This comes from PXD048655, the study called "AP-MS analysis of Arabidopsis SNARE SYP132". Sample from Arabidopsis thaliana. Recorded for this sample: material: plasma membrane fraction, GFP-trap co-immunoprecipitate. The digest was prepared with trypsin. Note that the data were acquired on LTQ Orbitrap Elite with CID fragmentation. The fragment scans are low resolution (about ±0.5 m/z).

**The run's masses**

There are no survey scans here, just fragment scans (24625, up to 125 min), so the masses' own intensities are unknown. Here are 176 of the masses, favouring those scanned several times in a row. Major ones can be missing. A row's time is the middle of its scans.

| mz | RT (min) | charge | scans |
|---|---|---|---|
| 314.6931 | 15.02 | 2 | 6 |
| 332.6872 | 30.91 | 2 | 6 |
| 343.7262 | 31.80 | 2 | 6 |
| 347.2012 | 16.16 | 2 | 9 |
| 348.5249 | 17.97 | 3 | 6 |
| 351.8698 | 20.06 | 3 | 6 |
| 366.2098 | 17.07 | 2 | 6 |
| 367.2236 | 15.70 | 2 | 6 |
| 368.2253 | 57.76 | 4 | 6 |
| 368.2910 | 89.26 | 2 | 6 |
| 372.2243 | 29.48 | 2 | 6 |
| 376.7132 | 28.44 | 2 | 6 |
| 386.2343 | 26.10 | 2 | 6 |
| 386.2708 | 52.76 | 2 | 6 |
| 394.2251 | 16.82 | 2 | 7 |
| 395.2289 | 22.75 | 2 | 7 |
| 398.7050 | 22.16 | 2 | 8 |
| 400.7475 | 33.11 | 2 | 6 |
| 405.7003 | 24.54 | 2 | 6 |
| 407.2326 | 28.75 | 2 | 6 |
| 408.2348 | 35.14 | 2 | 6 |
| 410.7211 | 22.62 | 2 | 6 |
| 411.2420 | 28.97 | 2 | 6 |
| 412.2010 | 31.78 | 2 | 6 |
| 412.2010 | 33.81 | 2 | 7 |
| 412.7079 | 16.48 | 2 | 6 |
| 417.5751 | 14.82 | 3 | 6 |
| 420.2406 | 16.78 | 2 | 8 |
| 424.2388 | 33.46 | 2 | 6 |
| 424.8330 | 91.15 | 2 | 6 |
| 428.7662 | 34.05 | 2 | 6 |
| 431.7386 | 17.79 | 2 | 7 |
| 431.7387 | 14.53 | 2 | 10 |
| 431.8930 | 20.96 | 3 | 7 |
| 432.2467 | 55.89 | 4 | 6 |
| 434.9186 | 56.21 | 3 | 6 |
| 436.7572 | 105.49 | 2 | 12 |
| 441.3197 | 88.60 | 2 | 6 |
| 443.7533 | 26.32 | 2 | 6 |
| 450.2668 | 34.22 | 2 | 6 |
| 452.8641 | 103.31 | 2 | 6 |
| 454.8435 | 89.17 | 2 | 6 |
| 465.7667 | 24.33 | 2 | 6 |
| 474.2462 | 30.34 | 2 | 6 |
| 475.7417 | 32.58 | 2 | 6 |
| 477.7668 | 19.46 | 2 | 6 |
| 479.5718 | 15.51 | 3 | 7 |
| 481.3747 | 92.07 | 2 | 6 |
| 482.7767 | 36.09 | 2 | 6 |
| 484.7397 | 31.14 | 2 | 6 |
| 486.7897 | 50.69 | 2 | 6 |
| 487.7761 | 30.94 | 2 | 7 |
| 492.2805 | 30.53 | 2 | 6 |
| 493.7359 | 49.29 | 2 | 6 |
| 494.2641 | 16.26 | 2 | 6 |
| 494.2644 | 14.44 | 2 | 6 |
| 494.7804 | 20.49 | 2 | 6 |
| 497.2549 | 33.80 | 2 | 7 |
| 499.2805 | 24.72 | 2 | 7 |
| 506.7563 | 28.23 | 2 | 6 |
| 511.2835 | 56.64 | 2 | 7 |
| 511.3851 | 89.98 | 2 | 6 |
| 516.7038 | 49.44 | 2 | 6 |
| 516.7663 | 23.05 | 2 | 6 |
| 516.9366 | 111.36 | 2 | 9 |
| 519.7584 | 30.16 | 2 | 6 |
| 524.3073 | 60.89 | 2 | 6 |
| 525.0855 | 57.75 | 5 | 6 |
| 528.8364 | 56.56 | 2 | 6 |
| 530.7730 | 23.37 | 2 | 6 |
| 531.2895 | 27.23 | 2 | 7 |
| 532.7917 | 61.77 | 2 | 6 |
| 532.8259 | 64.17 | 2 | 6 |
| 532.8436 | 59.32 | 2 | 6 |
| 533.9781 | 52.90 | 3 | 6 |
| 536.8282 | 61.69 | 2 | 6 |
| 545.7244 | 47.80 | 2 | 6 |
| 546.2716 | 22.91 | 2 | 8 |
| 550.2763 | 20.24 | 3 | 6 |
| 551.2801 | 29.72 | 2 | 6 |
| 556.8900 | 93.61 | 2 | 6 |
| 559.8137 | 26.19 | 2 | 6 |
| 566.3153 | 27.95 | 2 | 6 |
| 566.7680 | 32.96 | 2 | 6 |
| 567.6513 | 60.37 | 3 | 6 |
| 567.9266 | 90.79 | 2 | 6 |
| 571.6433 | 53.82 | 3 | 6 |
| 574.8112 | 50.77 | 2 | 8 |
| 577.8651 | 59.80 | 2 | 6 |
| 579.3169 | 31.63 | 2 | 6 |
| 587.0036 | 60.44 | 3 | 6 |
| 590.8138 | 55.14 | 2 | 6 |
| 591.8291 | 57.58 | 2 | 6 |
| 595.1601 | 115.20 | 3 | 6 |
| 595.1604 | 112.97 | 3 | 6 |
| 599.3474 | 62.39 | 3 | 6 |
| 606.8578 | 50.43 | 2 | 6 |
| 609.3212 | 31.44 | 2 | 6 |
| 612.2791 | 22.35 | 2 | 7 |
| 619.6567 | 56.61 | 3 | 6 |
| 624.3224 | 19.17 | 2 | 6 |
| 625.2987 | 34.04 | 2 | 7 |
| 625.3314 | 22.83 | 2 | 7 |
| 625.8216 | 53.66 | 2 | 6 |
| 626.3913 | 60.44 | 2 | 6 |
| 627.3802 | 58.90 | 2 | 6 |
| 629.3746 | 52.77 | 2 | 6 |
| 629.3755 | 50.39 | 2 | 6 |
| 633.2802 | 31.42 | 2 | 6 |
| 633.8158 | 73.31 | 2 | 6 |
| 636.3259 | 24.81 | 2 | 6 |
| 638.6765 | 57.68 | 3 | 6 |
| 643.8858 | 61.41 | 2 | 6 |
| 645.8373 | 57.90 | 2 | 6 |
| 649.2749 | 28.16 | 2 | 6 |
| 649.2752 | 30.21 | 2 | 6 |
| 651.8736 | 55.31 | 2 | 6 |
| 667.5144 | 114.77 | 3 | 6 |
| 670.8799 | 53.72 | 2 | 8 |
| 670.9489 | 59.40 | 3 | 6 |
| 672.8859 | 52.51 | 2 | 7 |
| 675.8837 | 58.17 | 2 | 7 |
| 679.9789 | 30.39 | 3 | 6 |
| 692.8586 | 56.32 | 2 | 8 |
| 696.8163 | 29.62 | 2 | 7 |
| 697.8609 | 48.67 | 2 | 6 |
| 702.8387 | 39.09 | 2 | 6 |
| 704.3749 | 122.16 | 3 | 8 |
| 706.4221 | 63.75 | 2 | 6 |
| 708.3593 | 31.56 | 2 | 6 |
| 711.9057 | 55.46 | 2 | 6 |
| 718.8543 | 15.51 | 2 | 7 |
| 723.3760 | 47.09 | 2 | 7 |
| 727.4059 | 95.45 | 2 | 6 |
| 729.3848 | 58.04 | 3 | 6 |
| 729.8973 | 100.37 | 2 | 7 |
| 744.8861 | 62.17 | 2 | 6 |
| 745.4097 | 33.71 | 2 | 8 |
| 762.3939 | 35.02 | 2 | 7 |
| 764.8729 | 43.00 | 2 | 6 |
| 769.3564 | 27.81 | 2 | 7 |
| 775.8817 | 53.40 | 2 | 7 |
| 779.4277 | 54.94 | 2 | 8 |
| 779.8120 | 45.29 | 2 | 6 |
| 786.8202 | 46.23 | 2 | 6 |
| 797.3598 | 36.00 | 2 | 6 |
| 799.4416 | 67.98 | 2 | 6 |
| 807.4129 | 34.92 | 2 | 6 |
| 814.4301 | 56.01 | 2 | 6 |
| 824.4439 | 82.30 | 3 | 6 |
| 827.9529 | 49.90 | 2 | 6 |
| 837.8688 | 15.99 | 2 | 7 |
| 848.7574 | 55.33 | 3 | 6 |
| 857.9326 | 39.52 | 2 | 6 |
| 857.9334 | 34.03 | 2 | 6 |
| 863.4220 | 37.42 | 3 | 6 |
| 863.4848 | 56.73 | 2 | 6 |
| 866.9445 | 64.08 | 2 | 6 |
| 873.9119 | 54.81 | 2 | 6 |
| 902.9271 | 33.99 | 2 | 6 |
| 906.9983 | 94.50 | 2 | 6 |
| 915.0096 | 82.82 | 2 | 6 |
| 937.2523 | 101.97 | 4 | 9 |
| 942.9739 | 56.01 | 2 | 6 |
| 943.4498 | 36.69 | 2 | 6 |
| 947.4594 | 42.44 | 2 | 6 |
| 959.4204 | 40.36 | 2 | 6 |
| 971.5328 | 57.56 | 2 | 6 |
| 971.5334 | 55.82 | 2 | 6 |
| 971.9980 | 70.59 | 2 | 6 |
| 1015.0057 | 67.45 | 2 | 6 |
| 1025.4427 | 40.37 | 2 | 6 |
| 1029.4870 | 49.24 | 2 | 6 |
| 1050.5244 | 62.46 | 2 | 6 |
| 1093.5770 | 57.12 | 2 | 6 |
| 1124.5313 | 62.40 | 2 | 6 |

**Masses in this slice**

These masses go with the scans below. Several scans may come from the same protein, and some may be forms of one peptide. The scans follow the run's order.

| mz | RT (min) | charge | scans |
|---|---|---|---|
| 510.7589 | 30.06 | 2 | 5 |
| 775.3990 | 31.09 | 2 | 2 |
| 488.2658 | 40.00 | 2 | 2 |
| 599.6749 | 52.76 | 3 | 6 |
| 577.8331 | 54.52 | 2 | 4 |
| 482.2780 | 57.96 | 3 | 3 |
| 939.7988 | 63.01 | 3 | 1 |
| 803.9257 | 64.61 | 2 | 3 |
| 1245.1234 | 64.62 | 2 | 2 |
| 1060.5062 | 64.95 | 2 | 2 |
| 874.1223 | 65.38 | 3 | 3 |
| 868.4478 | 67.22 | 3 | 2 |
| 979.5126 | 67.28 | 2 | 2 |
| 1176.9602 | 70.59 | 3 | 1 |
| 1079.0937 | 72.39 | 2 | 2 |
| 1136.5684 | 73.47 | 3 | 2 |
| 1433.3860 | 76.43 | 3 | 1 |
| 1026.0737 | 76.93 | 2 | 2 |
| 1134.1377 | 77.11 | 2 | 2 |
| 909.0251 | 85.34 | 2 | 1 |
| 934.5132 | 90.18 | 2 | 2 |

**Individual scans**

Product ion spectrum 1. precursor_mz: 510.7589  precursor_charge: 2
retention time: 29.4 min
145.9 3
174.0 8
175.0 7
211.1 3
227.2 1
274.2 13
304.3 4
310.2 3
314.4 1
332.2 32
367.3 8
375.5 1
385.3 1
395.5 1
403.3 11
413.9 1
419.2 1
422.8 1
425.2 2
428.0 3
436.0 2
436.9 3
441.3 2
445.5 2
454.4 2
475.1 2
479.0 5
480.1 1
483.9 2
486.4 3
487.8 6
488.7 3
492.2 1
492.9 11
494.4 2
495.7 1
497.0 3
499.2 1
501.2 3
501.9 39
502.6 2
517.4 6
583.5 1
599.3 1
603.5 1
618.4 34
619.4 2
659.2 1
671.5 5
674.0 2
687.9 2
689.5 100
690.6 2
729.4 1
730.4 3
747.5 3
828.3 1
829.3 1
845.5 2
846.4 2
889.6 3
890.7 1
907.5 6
Best candidate: LW[Dioxidation]ATNEVR
Assignment confidence: 0.90
Source protein: Large ribosomal subunit protein eL20y (RPL18AB, P51418)
Annotation: 689.5 (y6), 501.9 (p-H2O^2+), 618.4 (y5), 332.2 (b2), 274.2 (y2), 403.3 (b3 or y3), 907.5 (y7), 517.4 (y4), 671.5 (y6-H2O), 304.3 (a2), 889.6 (y7-H2O), 747.5 (b6), 486.4 (b4-H2O), 730.4 (b6-NH3), 454.4 (y7^2+), 846.4 (b7), 690.6 (y6 iso1), 619.4 (y5 iso1), 890.7 (y7-H2O iso1)

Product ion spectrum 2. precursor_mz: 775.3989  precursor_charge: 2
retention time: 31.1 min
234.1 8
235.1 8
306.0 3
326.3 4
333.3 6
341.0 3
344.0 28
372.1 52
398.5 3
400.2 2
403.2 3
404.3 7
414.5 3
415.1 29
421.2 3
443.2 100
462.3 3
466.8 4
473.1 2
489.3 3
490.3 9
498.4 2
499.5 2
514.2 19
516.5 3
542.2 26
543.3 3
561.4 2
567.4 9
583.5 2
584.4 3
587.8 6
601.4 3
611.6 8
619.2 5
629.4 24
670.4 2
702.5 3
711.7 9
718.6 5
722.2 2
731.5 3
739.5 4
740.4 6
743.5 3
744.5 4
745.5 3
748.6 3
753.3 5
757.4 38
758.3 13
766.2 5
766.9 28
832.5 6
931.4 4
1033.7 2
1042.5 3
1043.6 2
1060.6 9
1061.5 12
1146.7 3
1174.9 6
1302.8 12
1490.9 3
Best candidate: RAFDEVNTQLQTK
Assignment confidence: 0.99
Source protein: ATP synthase subunit d, mitochondrial (At3g52300, Q9FT52)
Annotation: 1302.8 (b11), 1061.5 (b9), 1060.6 (y9), 490.3 (b4), 619.2 (b5), 489.3 (y4), 601.4 (b5-H2O), 1042.5 (y9-H2O), 462.3 (a4), 1146.7 (a10)

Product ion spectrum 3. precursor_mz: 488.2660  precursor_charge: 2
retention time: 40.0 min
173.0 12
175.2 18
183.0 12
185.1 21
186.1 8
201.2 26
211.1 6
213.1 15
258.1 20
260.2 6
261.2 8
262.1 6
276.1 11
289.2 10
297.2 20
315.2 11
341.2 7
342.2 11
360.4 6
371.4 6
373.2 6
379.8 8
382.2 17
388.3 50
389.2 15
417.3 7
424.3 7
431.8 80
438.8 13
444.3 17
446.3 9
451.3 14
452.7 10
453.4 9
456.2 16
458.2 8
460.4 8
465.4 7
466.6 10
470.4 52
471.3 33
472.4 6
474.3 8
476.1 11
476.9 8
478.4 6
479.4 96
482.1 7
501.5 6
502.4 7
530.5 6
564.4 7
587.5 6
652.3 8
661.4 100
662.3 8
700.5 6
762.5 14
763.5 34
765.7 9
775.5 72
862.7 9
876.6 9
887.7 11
Best candidate: VTNPLFER
Assignment confidence: 0.90
Source protein: Large ribosomal subunit protein eL8y (RPL7AB, Q9LZH9)
Annotation: 661.4 (y5), 479.4 (p-H2O^2+), 775.5 (y6), 388.3 (y6^2+), 201.2 (b2), 297.2 (b3-H2O), 175.2 (y1), 451.3 (y3), 438.8 (y7^2+), 315.2 (b3), 876.6 (y7), 662.3 (y5 iso1), 564.4 (y4)

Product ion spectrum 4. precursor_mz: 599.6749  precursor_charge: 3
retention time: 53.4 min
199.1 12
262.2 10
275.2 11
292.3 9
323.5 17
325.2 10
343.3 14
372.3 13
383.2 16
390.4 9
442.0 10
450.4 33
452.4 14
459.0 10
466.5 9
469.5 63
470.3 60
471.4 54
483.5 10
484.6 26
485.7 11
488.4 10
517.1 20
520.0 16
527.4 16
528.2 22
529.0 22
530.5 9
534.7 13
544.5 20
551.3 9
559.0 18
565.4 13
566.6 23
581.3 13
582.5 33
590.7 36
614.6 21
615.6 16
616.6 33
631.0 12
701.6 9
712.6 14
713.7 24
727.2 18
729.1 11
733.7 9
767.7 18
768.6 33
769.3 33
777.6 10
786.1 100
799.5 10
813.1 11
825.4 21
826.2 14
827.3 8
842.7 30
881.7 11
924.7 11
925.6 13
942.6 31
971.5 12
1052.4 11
Best candidate: not identified

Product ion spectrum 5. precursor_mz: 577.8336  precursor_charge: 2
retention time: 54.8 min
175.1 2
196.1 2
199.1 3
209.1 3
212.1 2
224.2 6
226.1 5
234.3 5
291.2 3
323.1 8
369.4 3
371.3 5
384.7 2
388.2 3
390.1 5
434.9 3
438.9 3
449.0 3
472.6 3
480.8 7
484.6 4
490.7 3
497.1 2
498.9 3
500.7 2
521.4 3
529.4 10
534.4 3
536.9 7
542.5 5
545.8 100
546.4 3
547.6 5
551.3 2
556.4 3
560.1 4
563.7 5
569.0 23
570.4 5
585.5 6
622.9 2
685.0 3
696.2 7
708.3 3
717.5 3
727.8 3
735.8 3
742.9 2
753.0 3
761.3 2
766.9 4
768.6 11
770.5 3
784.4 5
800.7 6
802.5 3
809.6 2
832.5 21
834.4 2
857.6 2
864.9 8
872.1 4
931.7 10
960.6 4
Best candidate: PPKPM[Oxidation]VVVGSK
Assignment confidence: 0.99
Source protein: Small ribosomal subunit protein bS16cy (RPS16-1, O65686)
Annotation: 569.0 (p-H2O^2+), 832.5 (y8), 529.4 (y10^2+), 323.1 (b3), 234.3 (y2), 390.1 (y4), 570.4 (y6-H2O), 960.6 (y9), 291.2 (y3), 717.5 (y7-H2O)

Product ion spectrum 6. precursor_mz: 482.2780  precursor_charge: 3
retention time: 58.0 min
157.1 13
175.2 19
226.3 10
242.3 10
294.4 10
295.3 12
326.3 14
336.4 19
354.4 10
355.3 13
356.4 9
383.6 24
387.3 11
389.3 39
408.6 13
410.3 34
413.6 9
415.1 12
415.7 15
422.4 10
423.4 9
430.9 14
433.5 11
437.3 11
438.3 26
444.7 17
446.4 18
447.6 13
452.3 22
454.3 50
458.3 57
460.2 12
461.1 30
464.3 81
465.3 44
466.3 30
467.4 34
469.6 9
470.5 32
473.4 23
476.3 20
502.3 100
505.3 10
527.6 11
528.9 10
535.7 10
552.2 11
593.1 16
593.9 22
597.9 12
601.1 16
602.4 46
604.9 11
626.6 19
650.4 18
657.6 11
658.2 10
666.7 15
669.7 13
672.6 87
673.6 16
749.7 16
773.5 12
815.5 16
Best candidate: IKLGDVM[Oxidation]GILNQK
Assignment confidence: 0.99
Source protein: Large ribosomal subunit protein bL19cz (At4g17560, Q8W463)
Annotation: 502.3 (y4), 672.6 (y6), 602.4 (y11^2+), 389.3 (y3), 410.3 (y7^2+), 626.6 (b6), 673.6 (y6 iso1), 666.7 (y12^2+), 415.7 (b8^2+), 355.3 (b3), 460.2 (y8^2+), 773.5 (b7), 387.3 (b7^2+), 242.3 (b2)

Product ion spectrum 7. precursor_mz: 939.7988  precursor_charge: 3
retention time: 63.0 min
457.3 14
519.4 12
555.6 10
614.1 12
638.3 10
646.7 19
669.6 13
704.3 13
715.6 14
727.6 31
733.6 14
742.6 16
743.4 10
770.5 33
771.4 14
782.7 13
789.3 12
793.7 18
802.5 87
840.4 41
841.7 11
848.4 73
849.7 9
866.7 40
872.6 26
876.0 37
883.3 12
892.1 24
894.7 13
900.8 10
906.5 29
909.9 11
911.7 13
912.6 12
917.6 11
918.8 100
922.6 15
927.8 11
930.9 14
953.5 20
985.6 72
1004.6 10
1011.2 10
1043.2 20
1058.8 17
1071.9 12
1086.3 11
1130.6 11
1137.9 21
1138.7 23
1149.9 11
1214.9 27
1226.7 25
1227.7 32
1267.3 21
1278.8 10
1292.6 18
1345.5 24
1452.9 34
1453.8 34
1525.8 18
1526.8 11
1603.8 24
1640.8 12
Best candidate: KGVSFTIDC[Trioxidation]SKPVDDKIM[Oxidation]EIASLEK
Assignment confidence: 0.90
Source protein: Large ribosomal subunit protein eL22z (RPL22B, Q9M9W1) (or a close relative)
Annotation: 802.5 (y14^2+), 848.4 (b8), 985.6 (y17^2+), 866.7 (y15^2+), 876.0 (b16-H2O^2+), 1345.5 (y24^2+), 1603.8 (y14), 1267.3 (y22^2+), 1043.2 (y18^2+), 1292.6 (y11), 1525.8 (b14), 733.6 (y19^3+ or b7), 704.3 (y12^2+), 789.3 (y7), 1640.8 (b15), 519.4 (b5), 909.9 (y16^2+), 1526.8 (b14 iso1), 1086.3 (b10), 1149.9 (y20^2+)

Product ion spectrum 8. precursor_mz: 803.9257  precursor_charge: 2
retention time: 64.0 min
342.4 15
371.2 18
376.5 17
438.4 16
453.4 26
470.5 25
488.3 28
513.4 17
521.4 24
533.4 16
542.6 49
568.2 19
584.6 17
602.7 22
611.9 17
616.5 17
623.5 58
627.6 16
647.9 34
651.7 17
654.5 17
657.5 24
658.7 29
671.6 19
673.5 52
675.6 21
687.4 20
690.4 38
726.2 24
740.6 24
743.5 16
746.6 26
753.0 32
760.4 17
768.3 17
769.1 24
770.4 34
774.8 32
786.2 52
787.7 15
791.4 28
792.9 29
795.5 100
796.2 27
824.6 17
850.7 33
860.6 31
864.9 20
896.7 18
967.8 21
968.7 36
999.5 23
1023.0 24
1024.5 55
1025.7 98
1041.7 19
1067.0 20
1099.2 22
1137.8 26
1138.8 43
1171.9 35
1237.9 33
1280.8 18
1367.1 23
Best candidate: QIEVLGFYDPLQGK
Assignment confidence: 0.99
Source protein: Small ribosomal subunit protein bS16cy (RPS16-1, O65686)
Annotation: 623.5 (b6-NH3), 1024.5 (y9), 542.6 (y5), 1137.8 (y10), 453.4 (b4-NH3), 470.5 (b4), 657.5 (y6), 967.8 (y8), 371.2 (b3), 787.7 (b7)

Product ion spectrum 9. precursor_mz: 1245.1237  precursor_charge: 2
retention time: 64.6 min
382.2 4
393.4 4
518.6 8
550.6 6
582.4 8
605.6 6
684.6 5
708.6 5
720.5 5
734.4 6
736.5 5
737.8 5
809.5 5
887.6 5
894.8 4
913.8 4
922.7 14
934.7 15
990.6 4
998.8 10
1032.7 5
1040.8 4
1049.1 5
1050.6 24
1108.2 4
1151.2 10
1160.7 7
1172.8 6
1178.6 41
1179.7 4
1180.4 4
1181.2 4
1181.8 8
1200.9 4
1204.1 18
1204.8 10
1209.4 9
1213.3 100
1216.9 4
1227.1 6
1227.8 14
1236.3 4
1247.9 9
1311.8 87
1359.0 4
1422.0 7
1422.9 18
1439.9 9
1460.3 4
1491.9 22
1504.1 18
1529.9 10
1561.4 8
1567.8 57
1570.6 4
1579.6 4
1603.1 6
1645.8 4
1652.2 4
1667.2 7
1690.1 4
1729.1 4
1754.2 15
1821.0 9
Best candidate: unidentified

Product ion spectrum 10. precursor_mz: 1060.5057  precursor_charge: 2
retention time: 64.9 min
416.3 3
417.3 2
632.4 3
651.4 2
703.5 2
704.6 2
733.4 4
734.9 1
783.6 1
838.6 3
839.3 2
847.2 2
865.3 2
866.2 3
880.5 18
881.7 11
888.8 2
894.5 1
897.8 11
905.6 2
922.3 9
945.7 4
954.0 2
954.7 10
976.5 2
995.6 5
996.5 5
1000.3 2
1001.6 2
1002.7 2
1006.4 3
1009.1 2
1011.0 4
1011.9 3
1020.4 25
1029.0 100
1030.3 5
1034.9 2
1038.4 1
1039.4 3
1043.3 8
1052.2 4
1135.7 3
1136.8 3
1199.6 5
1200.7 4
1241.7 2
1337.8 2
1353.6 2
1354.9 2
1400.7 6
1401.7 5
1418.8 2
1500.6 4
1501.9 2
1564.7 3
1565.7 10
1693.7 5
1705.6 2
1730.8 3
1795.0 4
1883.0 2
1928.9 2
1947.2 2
Best candidate: NVLTQFW[Dioxidation]GM[Oxidation]DFTTDKLR
Assignment confidence: 0.90
Source protein: Small ribosomal subunit protein eS1y (RPS3AB, Q42262)
Annotation: 880.5 (y7), 881.7 (y7 iso1), 897.8 (y14^2+), 1400.7 (y11-NH3), 1199.6 (y10), 1401.7 (y11-NH3 iso1), 995.6 (y8), 733.4 (y6), 1200.7 (y10 iso1), 1564.7 (y12), 632.4 (y5), 416.3 (y3), 1928.9 (b16-NH3)

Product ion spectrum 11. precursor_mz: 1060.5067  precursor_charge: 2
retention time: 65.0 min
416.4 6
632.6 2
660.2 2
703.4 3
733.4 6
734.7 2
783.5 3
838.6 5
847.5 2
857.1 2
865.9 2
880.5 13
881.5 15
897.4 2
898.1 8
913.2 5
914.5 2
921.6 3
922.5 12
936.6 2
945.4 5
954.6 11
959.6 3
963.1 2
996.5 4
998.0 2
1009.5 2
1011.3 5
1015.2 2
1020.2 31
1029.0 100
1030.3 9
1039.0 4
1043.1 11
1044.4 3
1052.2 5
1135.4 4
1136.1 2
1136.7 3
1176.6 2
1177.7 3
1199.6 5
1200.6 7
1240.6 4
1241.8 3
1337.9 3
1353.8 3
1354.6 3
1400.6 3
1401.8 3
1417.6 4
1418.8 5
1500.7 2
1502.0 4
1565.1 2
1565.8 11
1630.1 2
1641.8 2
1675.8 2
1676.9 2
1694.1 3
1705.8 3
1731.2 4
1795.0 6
Best candidate: NVLTQFW[Dioxidation]GM[Oxidation]DFTTDKLR
Assignment confidence: 0.40
Source protein: Small ribosomal subunit protein eS1y (RPS3AB, Q42262), if the peptide is right
Annotation: 880.5 (y7), 416.4 (y3), 733.4 (y6), 1199.6 (y10), 1240.6 (b10), 1417.6 (y11), 703.4 (b6), 1400.6 (y11-NH3), 1675.8 (y13-NH3), 897.4 (y14^2+), 1676.9 (y13-NH3 iso1)

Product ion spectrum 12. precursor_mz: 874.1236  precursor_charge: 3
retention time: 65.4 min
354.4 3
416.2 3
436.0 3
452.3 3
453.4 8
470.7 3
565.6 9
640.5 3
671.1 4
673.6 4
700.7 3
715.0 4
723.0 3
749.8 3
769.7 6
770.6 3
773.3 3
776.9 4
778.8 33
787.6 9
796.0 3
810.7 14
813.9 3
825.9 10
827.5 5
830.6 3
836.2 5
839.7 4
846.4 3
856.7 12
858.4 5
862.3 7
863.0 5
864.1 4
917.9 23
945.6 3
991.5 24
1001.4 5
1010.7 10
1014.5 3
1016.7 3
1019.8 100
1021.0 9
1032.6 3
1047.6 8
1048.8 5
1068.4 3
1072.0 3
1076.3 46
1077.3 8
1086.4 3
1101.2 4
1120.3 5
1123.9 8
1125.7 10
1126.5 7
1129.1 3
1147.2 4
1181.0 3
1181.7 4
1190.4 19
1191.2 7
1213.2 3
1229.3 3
Best candidate: QIEVLGFYDPLQGKEDADRVSLK
Assignment confidence: 0.99
Source protein: Small ribosomal subunit protein bS16cy (RPS16-1, O65686)
Annotation: 1019.8 (y18^2+), 1076.3 (y19^2+), 778.8 (y14^2+), 991.5 (y17^2+), 917.9 (y16^2+), 1190.4 (y21^2+), 1125.7 (y20^2+), 1047.6 (b9-H2O), 1048.8 (b9-H2O iso1), 1032.6 (y9), 640.5 (b6), 1014.5 (y9-H2O)

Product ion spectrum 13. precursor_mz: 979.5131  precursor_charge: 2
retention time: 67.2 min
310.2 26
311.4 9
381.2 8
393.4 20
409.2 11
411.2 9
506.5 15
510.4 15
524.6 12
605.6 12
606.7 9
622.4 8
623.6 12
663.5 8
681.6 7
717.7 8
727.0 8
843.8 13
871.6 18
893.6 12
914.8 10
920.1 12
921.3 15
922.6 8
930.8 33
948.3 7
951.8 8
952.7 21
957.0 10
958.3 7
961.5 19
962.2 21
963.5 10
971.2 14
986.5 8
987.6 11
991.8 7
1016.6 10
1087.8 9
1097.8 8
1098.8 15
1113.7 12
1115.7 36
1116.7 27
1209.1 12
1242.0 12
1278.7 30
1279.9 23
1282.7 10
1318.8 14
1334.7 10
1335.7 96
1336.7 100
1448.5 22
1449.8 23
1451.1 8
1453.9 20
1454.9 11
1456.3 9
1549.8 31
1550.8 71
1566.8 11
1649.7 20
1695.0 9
Best candidate: VPLVTLGYEN[Deamidated]SYDIFVK
Assignment confidence: 0.98
Source protein: Small ribosomal subunit protein uS9c (RPS9, Q9XJ27)
Annotation: 1336.7 (y11 iso1), 1335.7 (y11), 1115.7 (y9), 1549.8 (y13), 1278.7 (y10), 1116.7 (y9 iso1), 310.2 (b3), 1279.9 (y10 iso1), 393.4 (y3), 871.6 (y7), 510.4 (b5), 506.5 (y4), 605.6 (b6-H2O), 623.6 (b6), 409.2 (b4), 1087.8 (b10), 1695.0 (b15-H2O), 381.2 (a4), 986.5 (y8), 663.5 (b7-NH3)

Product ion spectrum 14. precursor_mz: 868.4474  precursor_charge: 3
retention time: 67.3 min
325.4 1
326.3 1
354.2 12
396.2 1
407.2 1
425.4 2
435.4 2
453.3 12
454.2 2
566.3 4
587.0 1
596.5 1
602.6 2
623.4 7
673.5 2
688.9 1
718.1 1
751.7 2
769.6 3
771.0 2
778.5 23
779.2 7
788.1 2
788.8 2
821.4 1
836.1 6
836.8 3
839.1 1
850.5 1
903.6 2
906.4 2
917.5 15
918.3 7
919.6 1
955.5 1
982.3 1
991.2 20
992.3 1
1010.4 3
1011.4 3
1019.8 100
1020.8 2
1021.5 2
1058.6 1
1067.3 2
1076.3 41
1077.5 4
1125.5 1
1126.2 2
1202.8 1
Compared with scan 12, this peptide measures about 17.03 Da lighter. The peaks in common include that scan's y14^2+, y16^2+, y17^2+, y18^2+ and y19^2+. Shifted by that mass: scan 12's b6 to 623.4.
Best candidate: [Gln->pyro-Glu]-QIEVLGFYDPLQGKEDADRVSLK
Assignment confidence: 0.99
Source protein: Small ribosomal subunit protein bS16cy (RPS16-1, O65686)
Annotation: 1019.8 (y18^2+), 1076.3 (y19^2+), 778.5 (y14^2+), 991.2 (y17^2+), 917.5 (y16^2+), 354.2 (b3), 453.3 (b4), 623.4 (b6), 836.1 (y15^2+), 566.3 (b5), 769.6 (y14-H2O^2+), 1010.4 (y18-H2O^2+), 454.2 (b4 iso1), 602.6 (y5)

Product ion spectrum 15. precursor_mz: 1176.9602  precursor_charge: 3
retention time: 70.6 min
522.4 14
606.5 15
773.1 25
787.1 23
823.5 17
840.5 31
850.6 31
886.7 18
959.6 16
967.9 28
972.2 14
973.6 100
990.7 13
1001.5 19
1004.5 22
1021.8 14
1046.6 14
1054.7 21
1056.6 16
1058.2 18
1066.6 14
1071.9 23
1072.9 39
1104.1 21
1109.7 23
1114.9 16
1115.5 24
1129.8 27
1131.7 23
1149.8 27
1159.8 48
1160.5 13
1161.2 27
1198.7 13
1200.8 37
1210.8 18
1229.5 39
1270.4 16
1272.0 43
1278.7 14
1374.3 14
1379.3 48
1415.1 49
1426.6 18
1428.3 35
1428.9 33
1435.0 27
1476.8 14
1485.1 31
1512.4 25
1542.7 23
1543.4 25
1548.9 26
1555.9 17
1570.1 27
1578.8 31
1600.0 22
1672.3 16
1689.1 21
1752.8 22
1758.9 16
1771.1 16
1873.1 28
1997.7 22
Best candidate: DSKNDIVLSVTELNKNPLNYAQVSVLADDILK
Assignment confidence: 0.99
Source protein: ATP synthase subunit gamma, mitochondrial (ATPC, Q96250)
Annotation: 973.6 (y9), 1415.1 (b13), 1379.3 (y25^2+), 1272.0 (y12), 1229.5 (b22^2+), 1072.9 (y10), 1200.8 (y11), 1428.3 (b26^2+), 1578.8 (b29^2+), 1873.1 (y17), 1435.0 (y13), 1570.1 (b29-H2O^2+), 1129.8 (b20^2+), 1548.9 (y14), 1600.0 (y29^2+), 1054.7 (b10-NH3 or y10-H2O), 1001.5 (y18^2+), 886.7 (y8), 1058.2 (y19^2+), 1771.1 (b16), 1114.9 (y20^2+), 1278.7 (b23^2+)

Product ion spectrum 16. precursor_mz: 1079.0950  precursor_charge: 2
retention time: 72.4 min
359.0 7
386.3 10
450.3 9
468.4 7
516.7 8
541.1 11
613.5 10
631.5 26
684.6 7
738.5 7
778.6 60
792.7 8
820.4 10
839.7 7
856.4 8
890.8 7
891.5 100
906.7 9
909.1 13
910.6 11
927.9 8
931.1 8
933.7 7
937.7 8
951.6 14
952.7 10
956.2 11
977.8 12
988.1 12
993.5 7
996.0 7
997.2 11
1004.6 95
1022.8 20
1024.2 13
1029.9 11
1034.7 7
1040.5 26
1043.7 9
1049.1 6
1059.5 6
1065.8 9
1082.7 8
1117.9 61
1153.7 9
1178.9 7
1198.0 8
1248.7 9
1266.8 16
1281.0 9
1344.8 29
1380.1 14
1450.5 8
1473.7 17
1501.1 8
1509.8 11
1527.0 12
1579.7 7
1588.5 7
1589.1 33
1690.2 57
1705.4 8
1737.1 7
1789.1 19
Best candidate: APSIVTDENILLLFDIQQK
Assignment confidence: 0.99
Source protein: Patched family protein (ATNPC1-2, F4JTN1)
Annotation: 891.5 (y7), 1004.6 (y8), 1117.9 (y9), 778.6 (y6), 1690.2 (y14), 1589.1 (y13), 1344.8 (y11), 631.5 (y5), 1040.5 (b10), 1022.8 (b10-H2O), 1789.1 (y15), 1266.8 (b12), 951.6 (y16^2+), 1380.1 (b13), 1527.0 (b14), 910.6 (b9-NH3), 1509.8 (b14-NH3), 613.5 (y5-H2O), 386.3 (y3-NH3), 1248.7 (b12-H2O), 450.3 (b5-H2O), 1153.7 (b11), 1043.7 (y18^2+), 684.6 (b7), 468.4 (b5), 1737.1 (b16-H2O), 1034.7 (y18-H2O^2+)

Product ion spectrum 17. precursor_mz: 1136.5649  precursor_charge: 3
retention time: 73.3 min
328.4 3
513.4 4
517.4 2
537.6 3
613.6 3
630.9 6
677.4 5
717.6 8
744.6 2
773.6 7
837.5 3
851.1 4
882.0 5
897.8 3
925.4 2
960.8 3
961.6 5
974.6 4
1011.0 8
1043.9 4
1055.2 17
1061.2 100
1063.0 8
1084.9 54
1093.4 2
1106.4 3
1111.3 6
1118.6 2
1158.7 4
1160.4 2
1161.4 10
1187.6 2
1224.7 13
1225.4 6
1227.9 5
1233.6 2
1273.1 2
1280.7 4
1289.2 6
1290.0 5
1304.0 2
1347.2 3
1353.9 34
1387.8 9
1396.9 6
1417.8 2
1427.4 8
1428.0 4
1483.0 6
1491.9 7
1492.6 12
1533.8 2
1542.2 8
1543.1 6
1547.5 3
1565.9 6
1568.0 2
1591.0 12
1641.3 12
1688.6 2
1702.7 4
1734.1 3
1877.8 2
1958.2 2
Best candidate: GVAPTEFEEQVTQALFDLENTNQELKSELK
Assignment confidence: 0.90
Source protein: Small ribosomal subunit protein eS7y (RPS7B, Q9M885)
Annotation: 1084.9 (y28^3+), 1353.9 (y23^2+), 1055.2 (y27-H2O^3+ or y27-NH3^3+), 1224.7 (y21^2+), 1591.0 (y27^2+), 1542.2 (y26^2+), 1427.4 (y24^2+), 717.6 (y6), 773.6 (y13^2+), 1491.9 (y25^2+), 1111.3 (y19^2+), 1289.2 (y22^2+), 1565.9 (b28-H2O^2+), 974.6 (y8), 1187.6 (b11)

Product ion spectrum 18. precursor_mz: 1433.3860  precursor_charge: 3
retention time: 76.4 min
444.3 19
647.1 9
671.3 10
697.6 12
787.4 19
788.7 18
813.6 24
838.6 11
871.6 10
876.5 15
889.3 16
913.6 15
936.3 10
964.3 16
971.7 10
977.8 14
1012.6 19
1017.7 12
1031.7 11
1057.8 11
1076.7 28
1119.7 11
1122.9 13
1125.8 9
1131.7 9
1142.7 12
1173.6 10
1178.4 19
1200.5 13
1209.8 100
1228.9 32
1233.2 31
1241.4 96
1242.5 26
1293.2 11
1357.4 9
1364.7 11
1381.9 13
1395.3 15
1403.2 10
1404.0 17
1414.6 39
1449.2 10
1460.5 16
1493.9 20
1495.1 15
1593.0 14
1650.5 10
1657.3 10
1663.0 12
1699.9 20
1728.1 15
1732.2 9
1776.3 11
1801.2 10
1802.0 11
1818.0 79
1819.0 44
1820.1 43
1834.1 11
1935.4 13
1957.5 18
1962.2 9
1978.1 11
Best candidate: RNDTM[Oxidation]ELTVTDIEKLEQVFSDPQVLNFFANPTITVEK
Assignment confidence: 0.90
Source protein: ATP synthase subunit delta, chloroplastic (ATPD, Q9SSS9)
Annotation: 1241.4 (b21^2+), 1818.0 (y16), 1819.0 (y16 iso1), 1076.7 (b9), 1493.9 (y13), 787.4 (y7), 1495.1 (y13 iso1), 876.5 (b7), 1593.0 (y14), 1663.0 (b14), 1057.8 (b18-H2O^2+), 1119.7 (y10), 1403.2 (b24^2+), 647.1 (b11^2+)

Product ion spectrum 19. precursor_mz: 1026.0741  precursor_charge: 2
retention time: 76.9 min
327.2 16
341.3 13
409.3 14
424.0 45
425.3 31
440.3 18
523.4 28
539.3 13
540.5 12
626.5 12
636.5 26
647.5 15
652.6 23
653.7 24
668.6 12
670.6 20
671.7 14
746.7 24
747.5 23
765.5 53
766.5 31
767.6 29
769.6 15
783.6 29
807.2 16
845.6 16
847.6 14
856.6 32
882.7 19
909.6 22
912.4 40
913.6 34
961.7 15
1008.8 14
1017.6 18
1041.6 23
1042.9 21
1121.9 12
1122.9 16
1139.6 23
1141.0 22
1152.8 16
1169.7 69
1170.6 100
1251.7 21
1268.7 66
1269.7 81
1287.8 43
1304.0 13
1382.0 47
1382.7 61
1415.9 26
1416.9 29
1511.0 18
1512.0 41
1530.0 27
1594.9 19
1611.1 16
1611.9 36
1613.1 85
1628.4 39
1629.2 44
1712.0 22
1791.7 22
Best candidate: INIVTEIVKEFELVYNK
Assignment confidence: 0.99
Source protein: ATP synthase subunit delta, chloroplastic (ATPD, Q9SSS9)
Annotation: 1169.7 (y9), 1268.7 (y10), 765.5 (y6), 1382.0 (y11), 424.0 (y3), 912.4 (y7), 1611.9 (y13), 766.5 (y6 iso1), 783.6 (b7), 1416.9 (b12 iso1), 523.4 (y4 or b5-H2O), 1415.9 (b12), 636.5 (y5), 652.6 (b6-H2O), 1041.6 (y8), 1139.6 (b10), 1251.7 (y10-NH3), 670.6 (b6), 1594.9 (y13-NH3), 882.7 (b8), 440.3 (b4), 1511.0 (y12 or b13-H2O), 1611.1 (b14-NH3), 341.3 (b3), 1121.9 (b10-H2O)

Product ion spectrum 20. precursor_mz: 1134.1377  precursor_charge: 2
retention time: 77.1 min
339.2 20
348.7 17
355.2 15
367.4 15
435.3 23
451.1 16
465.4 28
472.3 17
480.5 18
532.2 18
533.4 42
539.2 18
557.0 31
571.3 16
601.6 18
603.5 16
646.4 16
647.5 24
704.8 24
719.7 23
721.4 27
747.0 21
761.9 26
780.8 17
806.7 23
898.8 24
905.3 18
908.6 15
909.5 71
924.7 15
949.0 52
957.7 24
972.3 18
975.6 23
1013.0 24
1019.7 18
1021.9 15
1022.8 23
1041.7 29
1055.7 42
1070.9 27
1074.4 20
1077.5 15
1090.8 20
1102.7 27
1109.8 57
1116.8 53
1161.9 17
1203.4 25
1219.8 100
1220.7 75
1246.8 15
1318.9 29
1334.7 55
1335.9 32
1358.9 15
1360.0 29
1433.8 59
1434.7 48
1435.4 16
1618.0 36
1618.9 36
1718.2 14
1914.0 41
Best candidate: LQIPVVAIVDPNVPLEFFEK
Assignment confidence: 0.90
Source protein: Small ribosomal subunit protein uS2m (RPS2, Q9GCB9)
Annotation: 1219.8 (y10), 1220.7 (y10 iso1), 909.5 (y7), 1433.8 (y12), 1334.7 (y11), 1434.7 (y12 iso1), 533.4 (b5-H2O), 1618.9 (y14 iso1), 1618.0 (y14), 721.4 (b7), 435.3 (b4-NH3), 806.7 (a8), 908.6 (y16^2+), 1358.9 (b13), 355.2 (b3)

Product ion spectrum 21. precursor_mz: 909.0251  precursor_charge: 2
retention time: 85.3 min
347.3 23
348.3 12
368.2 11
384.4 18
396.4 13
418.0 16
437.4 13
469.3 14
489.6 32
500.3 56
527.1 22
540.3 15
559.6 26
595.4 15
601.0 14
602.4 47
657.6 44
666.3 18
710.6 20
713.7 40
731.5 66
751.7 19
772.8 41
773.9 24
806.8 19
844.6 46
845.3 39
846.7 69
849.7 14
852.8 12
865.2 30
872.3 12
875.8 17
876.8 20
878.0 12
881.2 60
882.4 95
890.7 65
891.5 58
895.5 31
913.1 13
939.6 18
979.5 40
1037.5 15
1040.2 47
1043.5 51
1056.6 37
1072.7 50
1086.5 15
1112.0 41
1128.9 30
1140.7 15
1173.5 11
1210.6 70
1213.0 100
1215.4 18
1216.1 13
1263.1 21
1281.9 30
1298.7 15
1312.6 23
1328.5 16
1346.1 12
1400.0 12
Best candidate: GDVYGLGVVLLELATGLK
Assignment confidence: 0.90
Source protein: Inactive LRR receptor-like serine/threonine-protein kinase BIR2 (BIR2, Q9LSI9)
Annotation: 1213.0 (y12), 731.5 (y7), 602.4 (y6), 844.6 (y8), 1056.6 (y10), 489.6 (y5), 939.6 (y9-H2O), 1400.0 (b14)

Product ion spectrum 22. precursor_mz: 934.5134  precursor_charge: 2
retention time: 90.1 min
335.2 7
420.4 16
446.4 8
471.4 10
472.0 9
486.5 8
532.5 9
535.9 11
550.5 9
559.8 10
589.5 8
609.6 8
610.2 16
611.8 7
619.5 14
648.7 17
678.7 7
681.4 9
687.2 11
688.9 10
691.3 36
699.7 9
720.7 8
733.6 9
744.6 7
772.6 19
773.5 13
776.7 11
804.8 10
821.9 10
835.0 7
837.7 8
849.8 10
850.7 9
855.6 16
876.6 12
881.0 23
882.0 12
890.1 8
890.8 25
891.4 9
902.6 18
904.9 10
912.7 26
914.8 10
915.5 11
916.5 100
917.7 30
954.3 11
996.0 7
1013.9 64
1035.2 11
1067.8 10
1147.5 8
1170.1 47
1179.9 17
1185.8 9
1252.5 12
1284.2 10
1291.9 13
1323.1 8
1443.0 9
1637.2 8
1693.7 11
Best candidate: SDVYSFGVVLLELLTGR
Assignment confidence: 0.25
Competing matches: SDVYSFGVVLLEILTGR (confidence 0.25); SDVYSFGVVLLELITGR (confidence 0.25); SDVYSFGVVLLEIITGR (confidence 0.25)
Source protein: Probable receptor-like protein kinase At2g47060 (At2g47060, O80719) (or a close relative)
Annotation (top candidate): 1013.9 (y9), 1170.1 (y11), 855.6 (b8), 1291.9 (b12-H2O), 559.8 (y5), 1067.8 (b10), 914.8 (y8), 681.4 (b6-H2O), 891.4 (y16^2+), 699.7 (b6), 837.7 (b8-H2O), 1637.2 (b15), 446.4 (y4), 996.0 (y9-H2O)

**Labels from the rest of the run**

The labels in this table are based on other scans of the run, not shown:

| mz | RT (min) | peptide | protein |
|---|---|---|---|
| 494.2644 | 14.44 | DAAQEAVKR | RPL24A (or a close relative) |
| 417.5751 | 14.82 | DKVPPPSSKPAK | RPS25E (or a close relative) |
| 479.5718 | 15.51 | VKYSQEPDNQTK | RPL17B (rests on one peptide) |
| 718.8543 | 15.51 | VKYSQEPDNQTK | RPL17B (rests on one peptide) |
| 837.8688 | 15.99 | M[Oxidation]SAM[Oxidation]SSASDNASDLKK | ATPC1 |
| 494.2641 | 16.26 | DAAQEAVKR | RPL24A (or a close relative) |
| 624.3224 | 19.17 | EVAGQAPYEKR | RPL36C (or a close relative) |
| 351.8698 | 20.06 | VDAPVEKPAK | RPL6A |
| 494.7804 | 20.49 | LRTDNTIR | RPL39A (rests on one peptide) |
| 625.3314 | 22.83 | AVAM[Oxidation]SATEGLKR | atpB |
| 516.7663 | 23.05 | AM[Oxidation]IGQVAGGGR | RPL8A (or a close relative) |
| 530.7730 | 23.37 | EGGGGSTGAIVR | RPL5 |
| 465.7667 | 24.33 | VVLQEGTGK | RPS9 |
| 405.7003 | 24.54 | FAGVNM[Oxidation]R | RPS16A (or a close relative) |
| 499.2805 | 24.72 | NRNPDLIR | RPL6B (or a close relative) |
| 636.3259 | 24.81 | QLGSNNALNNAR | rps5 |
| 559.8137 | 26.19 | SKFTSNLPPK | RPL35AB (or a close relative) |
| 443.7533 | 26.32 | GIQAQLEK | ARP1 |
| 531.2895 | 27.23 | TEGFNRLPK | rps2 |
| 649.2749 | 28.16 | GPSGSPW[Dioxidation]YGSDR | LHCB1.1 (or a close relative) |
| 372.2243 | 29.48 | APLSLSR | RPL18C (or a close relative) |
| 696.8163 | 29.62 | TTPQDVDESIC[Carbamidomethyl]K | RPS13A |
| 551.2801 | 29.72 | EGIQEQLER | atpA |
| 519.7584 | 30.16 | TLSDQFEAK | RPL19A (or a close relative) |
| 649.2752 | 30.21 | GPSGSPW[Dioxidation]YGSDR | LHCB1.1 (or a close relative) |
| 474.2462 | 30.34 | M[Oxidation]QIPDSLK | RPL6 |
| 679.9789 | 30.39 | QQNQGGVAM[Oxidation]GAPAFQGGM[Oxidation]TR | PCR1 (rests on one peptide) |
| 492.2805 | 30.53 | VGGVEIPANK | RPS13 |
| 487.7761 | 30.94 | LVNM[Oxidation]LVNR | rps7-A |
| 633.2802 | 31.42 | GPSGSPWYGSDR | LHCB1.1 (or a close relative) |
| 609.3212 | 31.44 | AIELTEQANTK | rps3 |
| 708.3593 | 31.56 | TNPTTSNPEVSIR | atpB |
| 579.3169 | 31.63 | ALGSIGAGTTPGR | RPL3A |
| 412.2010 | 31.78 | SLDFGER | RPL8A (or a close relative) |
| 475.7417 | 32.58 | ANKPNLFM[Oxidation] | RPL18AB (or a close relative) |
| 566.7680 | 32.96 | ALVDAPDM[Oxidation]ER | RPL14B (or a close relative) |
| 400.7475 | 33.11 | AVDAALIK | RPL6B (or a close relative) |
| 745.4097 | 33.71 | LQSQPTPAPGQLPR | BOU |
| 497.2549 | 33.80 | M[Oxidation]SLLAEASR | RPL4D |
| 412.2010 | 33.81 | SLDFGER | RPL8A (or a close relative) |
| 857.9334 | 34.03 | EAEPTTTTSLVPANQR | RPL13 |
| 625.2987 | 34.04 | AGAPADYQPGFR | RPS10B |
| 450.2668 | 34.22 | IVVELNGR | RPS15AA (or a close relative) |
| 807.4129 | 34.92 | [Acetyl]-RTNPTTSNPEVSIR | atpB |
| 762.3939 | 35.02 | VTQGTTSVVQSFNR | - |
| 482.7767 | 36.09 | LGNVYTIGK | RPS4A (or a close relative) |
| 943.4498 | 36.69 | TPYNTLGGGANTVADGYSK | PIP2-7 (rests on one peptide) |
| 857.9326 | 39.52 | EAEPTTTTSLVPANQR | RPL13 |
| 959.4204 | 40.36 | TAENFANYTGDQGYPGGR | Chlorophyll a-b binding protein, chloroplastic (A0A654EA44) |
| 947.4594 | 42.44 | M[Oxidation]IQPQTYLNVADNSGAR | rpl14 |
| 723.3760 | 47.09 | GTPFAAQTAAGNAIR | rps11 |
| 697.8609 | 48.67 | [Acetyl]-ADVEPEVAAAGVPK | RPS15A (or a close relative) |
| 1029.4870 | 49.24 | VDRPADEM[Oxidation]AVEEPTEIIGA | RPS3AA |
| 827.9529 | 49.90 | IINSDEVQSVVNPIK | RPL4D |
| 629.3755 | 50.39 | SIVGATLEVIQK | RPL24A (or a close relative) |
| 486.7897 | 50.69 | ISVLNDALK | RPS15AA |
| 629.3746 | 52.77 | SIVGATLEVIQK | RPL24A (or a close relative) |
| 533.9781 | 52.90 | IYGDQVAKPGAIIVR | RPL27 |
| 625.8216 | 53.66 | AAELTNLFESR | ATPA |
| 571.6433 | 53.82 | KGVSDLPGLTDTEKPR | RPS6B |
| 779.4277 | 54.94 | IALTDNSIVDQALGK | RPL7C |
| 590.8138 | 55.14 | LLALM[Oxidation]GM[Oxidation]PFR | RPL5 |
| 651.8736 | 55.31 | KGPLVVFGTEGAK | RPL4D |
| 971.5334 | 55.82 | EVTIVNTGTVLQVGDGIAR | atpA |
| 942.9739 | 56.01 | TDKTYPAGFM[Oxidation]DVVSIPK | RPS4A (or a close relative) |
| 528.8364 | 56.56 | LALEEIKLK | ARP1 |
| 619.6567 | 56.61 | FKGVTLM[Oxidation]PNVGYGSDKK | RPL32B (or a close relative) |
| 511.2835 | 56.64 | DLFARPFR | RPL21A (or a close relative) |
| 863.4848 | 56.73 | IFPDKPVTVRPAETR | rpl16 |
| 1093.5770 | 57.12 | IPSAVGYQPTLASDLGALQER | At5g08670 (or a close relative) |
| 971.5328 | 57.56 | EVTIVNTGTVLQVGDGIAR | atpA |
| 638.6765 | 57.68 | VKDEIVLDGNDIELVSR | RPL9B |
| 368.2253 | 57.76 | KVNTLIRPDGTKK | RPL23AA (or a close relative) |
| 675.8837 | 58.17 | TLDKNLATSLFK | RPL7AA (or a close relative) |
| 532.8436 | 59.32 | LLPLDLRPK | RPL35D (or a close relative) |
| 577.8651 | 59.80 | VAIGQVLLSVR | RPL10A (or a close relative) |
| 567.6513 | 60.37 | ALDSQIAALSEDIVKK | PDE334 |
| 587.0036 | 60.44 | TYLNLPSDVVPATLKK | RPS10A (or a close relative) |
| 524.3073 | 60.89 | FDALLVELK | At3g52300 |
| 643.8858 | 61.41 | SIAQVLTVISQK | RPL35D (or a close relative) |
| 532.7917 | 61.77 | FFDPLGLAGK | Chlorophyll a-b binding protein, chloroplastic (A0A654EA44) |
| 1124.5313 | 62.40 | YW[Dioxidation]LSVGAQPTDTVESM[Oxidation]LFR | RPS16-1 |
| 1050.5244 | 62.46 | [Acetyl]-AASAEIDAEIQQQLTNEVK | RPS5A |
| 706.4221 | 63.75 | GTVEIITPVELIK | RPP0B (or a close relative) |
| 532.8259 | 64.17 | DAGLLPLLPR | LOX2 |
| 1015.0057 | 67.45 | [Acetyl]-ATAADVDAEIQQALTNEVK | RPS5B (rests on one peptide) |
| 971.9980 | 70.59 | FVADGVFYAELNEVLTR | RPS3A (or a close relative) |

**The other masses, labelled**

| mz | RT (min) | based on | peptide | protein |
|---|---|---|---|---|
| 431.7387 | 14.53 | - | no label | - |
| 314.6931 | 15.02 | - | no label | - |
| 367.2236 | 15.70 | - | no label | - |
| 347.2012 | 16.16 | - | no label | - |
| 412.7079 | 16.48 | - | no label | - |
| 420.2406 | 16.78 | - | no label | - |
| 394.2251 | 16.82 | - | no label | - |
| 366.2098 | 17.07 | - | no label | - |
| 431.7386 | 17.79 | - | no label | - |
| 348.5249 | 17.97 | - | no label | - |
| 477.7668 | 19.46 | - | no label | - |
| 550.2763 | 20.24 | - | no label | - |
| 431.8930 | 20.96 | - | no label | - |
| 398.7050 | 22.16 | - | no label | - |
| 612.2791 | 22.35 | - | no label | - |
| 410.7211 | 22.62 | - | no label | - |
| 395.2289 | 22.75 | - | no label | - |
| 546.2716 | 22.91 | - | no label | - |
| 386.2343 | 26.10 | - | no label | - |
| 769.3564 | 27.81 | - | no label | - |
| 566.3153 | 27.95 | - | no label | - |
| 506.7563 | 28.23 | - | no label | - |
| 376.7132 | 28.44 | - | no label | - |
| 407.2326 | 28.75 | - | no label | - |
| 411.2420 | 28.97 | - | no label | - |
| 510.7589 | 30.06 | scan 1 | LW[Dioxidation]ATNEVR | RPL18AB |
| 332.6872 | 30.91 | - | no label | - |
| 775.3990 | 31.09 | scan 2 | RAFDEVNTQLQTK | At3g52300 |
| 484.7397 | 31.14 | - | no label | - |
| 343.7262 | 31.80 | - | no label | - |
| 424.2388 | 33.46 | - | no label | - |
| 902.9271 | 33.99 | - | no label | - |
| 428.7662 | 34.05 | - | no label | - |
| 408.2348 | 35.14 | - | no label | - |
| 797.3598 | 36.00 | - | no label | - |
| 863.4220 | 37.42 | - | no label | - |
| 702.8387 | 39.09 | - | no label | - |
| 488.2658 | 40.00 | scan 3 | VTNPLFER | RPL7AB |
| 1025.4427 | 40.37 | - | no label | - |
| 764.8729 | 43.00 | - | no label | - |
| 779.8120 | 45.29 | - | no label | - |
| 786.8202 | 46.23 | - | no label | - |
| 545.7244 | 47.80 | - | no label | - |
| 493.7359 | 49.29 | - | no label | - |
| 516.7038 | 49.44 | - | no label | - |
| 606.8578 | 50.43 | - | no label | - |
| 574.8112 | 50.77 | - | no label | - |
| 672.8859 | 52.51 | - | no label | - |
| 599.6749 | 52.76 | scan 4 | no label | - |
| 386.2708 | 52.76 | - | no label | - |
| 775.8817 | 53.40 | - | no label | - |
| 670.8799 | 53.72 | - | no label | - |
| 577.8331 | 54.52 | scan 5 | PPKPM[Oxidation]VVVGSK | RPS16-1 |
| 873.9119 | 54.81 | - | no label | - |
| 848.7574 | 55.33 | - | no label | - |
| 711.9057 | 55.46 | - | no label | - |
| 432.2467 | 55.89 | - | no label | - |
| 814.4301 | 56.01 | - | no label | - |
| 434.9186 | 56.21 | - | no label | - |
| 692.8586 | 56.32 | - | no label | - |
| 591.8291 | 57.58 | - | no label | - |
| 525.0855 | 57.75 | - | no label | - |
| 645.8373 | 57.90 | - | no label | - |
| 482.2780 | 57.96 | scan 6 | IKLGDVM[Oxidation]GILNQK | At4g17560 |
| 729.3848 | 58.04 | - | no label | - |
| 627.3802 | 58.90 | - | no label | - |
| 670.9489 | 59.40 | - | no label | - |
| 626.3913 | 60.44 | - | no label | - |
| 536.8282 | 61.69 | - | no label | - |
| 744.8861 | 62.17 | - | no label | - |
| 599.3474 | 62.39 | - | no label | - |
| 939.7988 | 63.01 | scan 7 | KGVSFTIDC[Trioxidation]SKPVDDKIM[Oxidation]EIASLEK | RPL22B (or a close relative) |
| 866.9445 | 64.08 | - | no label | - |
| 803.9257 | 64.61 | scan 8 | QIEVLGFYDPLQGK | RPS16-1 |
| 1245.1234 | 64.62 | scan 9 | no label | - |
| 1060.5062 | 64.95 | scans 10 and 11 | NVLTQFW[Dioxidation]GM[Oxidation]DFTTDKLR | RPS3AB |
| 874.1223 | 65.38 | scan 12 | QIEVLGFYDPLQGKEDADRVSLK | RPS16-1 |
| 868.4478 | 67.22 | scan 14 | [Gln->pyro-Glu]-QIEVLGFYDPLQGKEDADRVSLK | RPS16-1 |
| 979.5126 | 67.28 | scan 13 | VPLVTLGYEN[Deamidated]SYDIFVK | RPS9 |
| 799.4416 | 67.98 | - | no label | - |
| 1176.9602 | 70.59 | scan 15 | DSKNDIVLSVTELNKNPLNYAQVSVLADDILK | ATPC |
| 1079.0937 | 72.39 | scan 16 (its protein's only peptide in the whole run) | APSIVTDENILLLFDIQQK | ATNPC1-2 (rests on one peptide) |
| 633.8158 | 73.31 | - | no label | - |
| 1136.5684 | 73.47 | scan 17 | GVAPTEFEEQVTQALFDLENTNQELKSELK | RPS7B |
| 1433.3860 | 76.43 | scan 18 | RNDTM[Oxidation]ELTVTDIEKLEQVFSDPQVLNFFANPTITVEK | ATPD |
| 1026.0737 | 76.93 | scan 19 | INIVTEIVKEFELVYNK | ATPD |
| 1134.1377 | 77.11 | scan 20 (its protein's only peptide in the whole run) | LQIPVVAIVDPNVPLEFFEK | RPS2 (rests on one peptide) |
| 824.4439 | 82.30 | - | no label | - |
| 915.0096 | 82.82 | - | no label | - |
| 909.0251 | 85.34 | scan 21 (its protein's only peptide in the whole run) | GDVYGLGVVLLELATGLK | BIR2 (rests on one peptide) |
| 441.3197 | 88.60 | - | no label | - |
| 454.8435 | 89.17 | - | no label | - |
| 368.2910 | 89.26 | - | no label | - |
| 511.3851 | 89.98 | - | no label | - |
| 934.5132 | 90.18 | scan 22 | SDVYSFGVVLLELLTGR (I or L uncertain) | At2g47060 (or a close relative) |
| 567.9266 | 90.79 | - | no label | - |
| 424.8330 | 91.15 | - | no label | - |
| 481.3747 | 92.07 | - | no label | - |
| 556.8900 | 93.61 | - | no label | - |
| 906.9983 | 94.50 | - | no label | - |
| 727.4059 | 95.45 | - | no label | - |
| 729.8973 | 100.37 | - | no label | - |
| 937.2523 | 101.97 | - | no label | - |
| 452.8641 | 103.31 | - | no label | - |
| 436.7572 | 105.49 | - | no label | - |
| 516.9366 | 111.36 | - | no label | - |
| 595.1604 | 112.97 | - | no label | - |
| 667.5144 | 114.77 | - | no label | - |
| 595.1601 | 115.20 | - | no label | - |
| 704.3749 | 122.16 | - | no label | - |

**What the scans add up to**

- Scans 5, 8, 12 and 14: 3 peptides of Small ribosomal subunit protein bS16cy (RPS16-1, O65686). These scans cover residues 33-55 and 84-94 of its 113 residues.
- Scans 18 and 19: 2 peptides of ATP synthase subunit delta, chloroplastic (ATPD, Q9SSS9). These scans cover residues 65-101 and 132-148 of its 234 residues.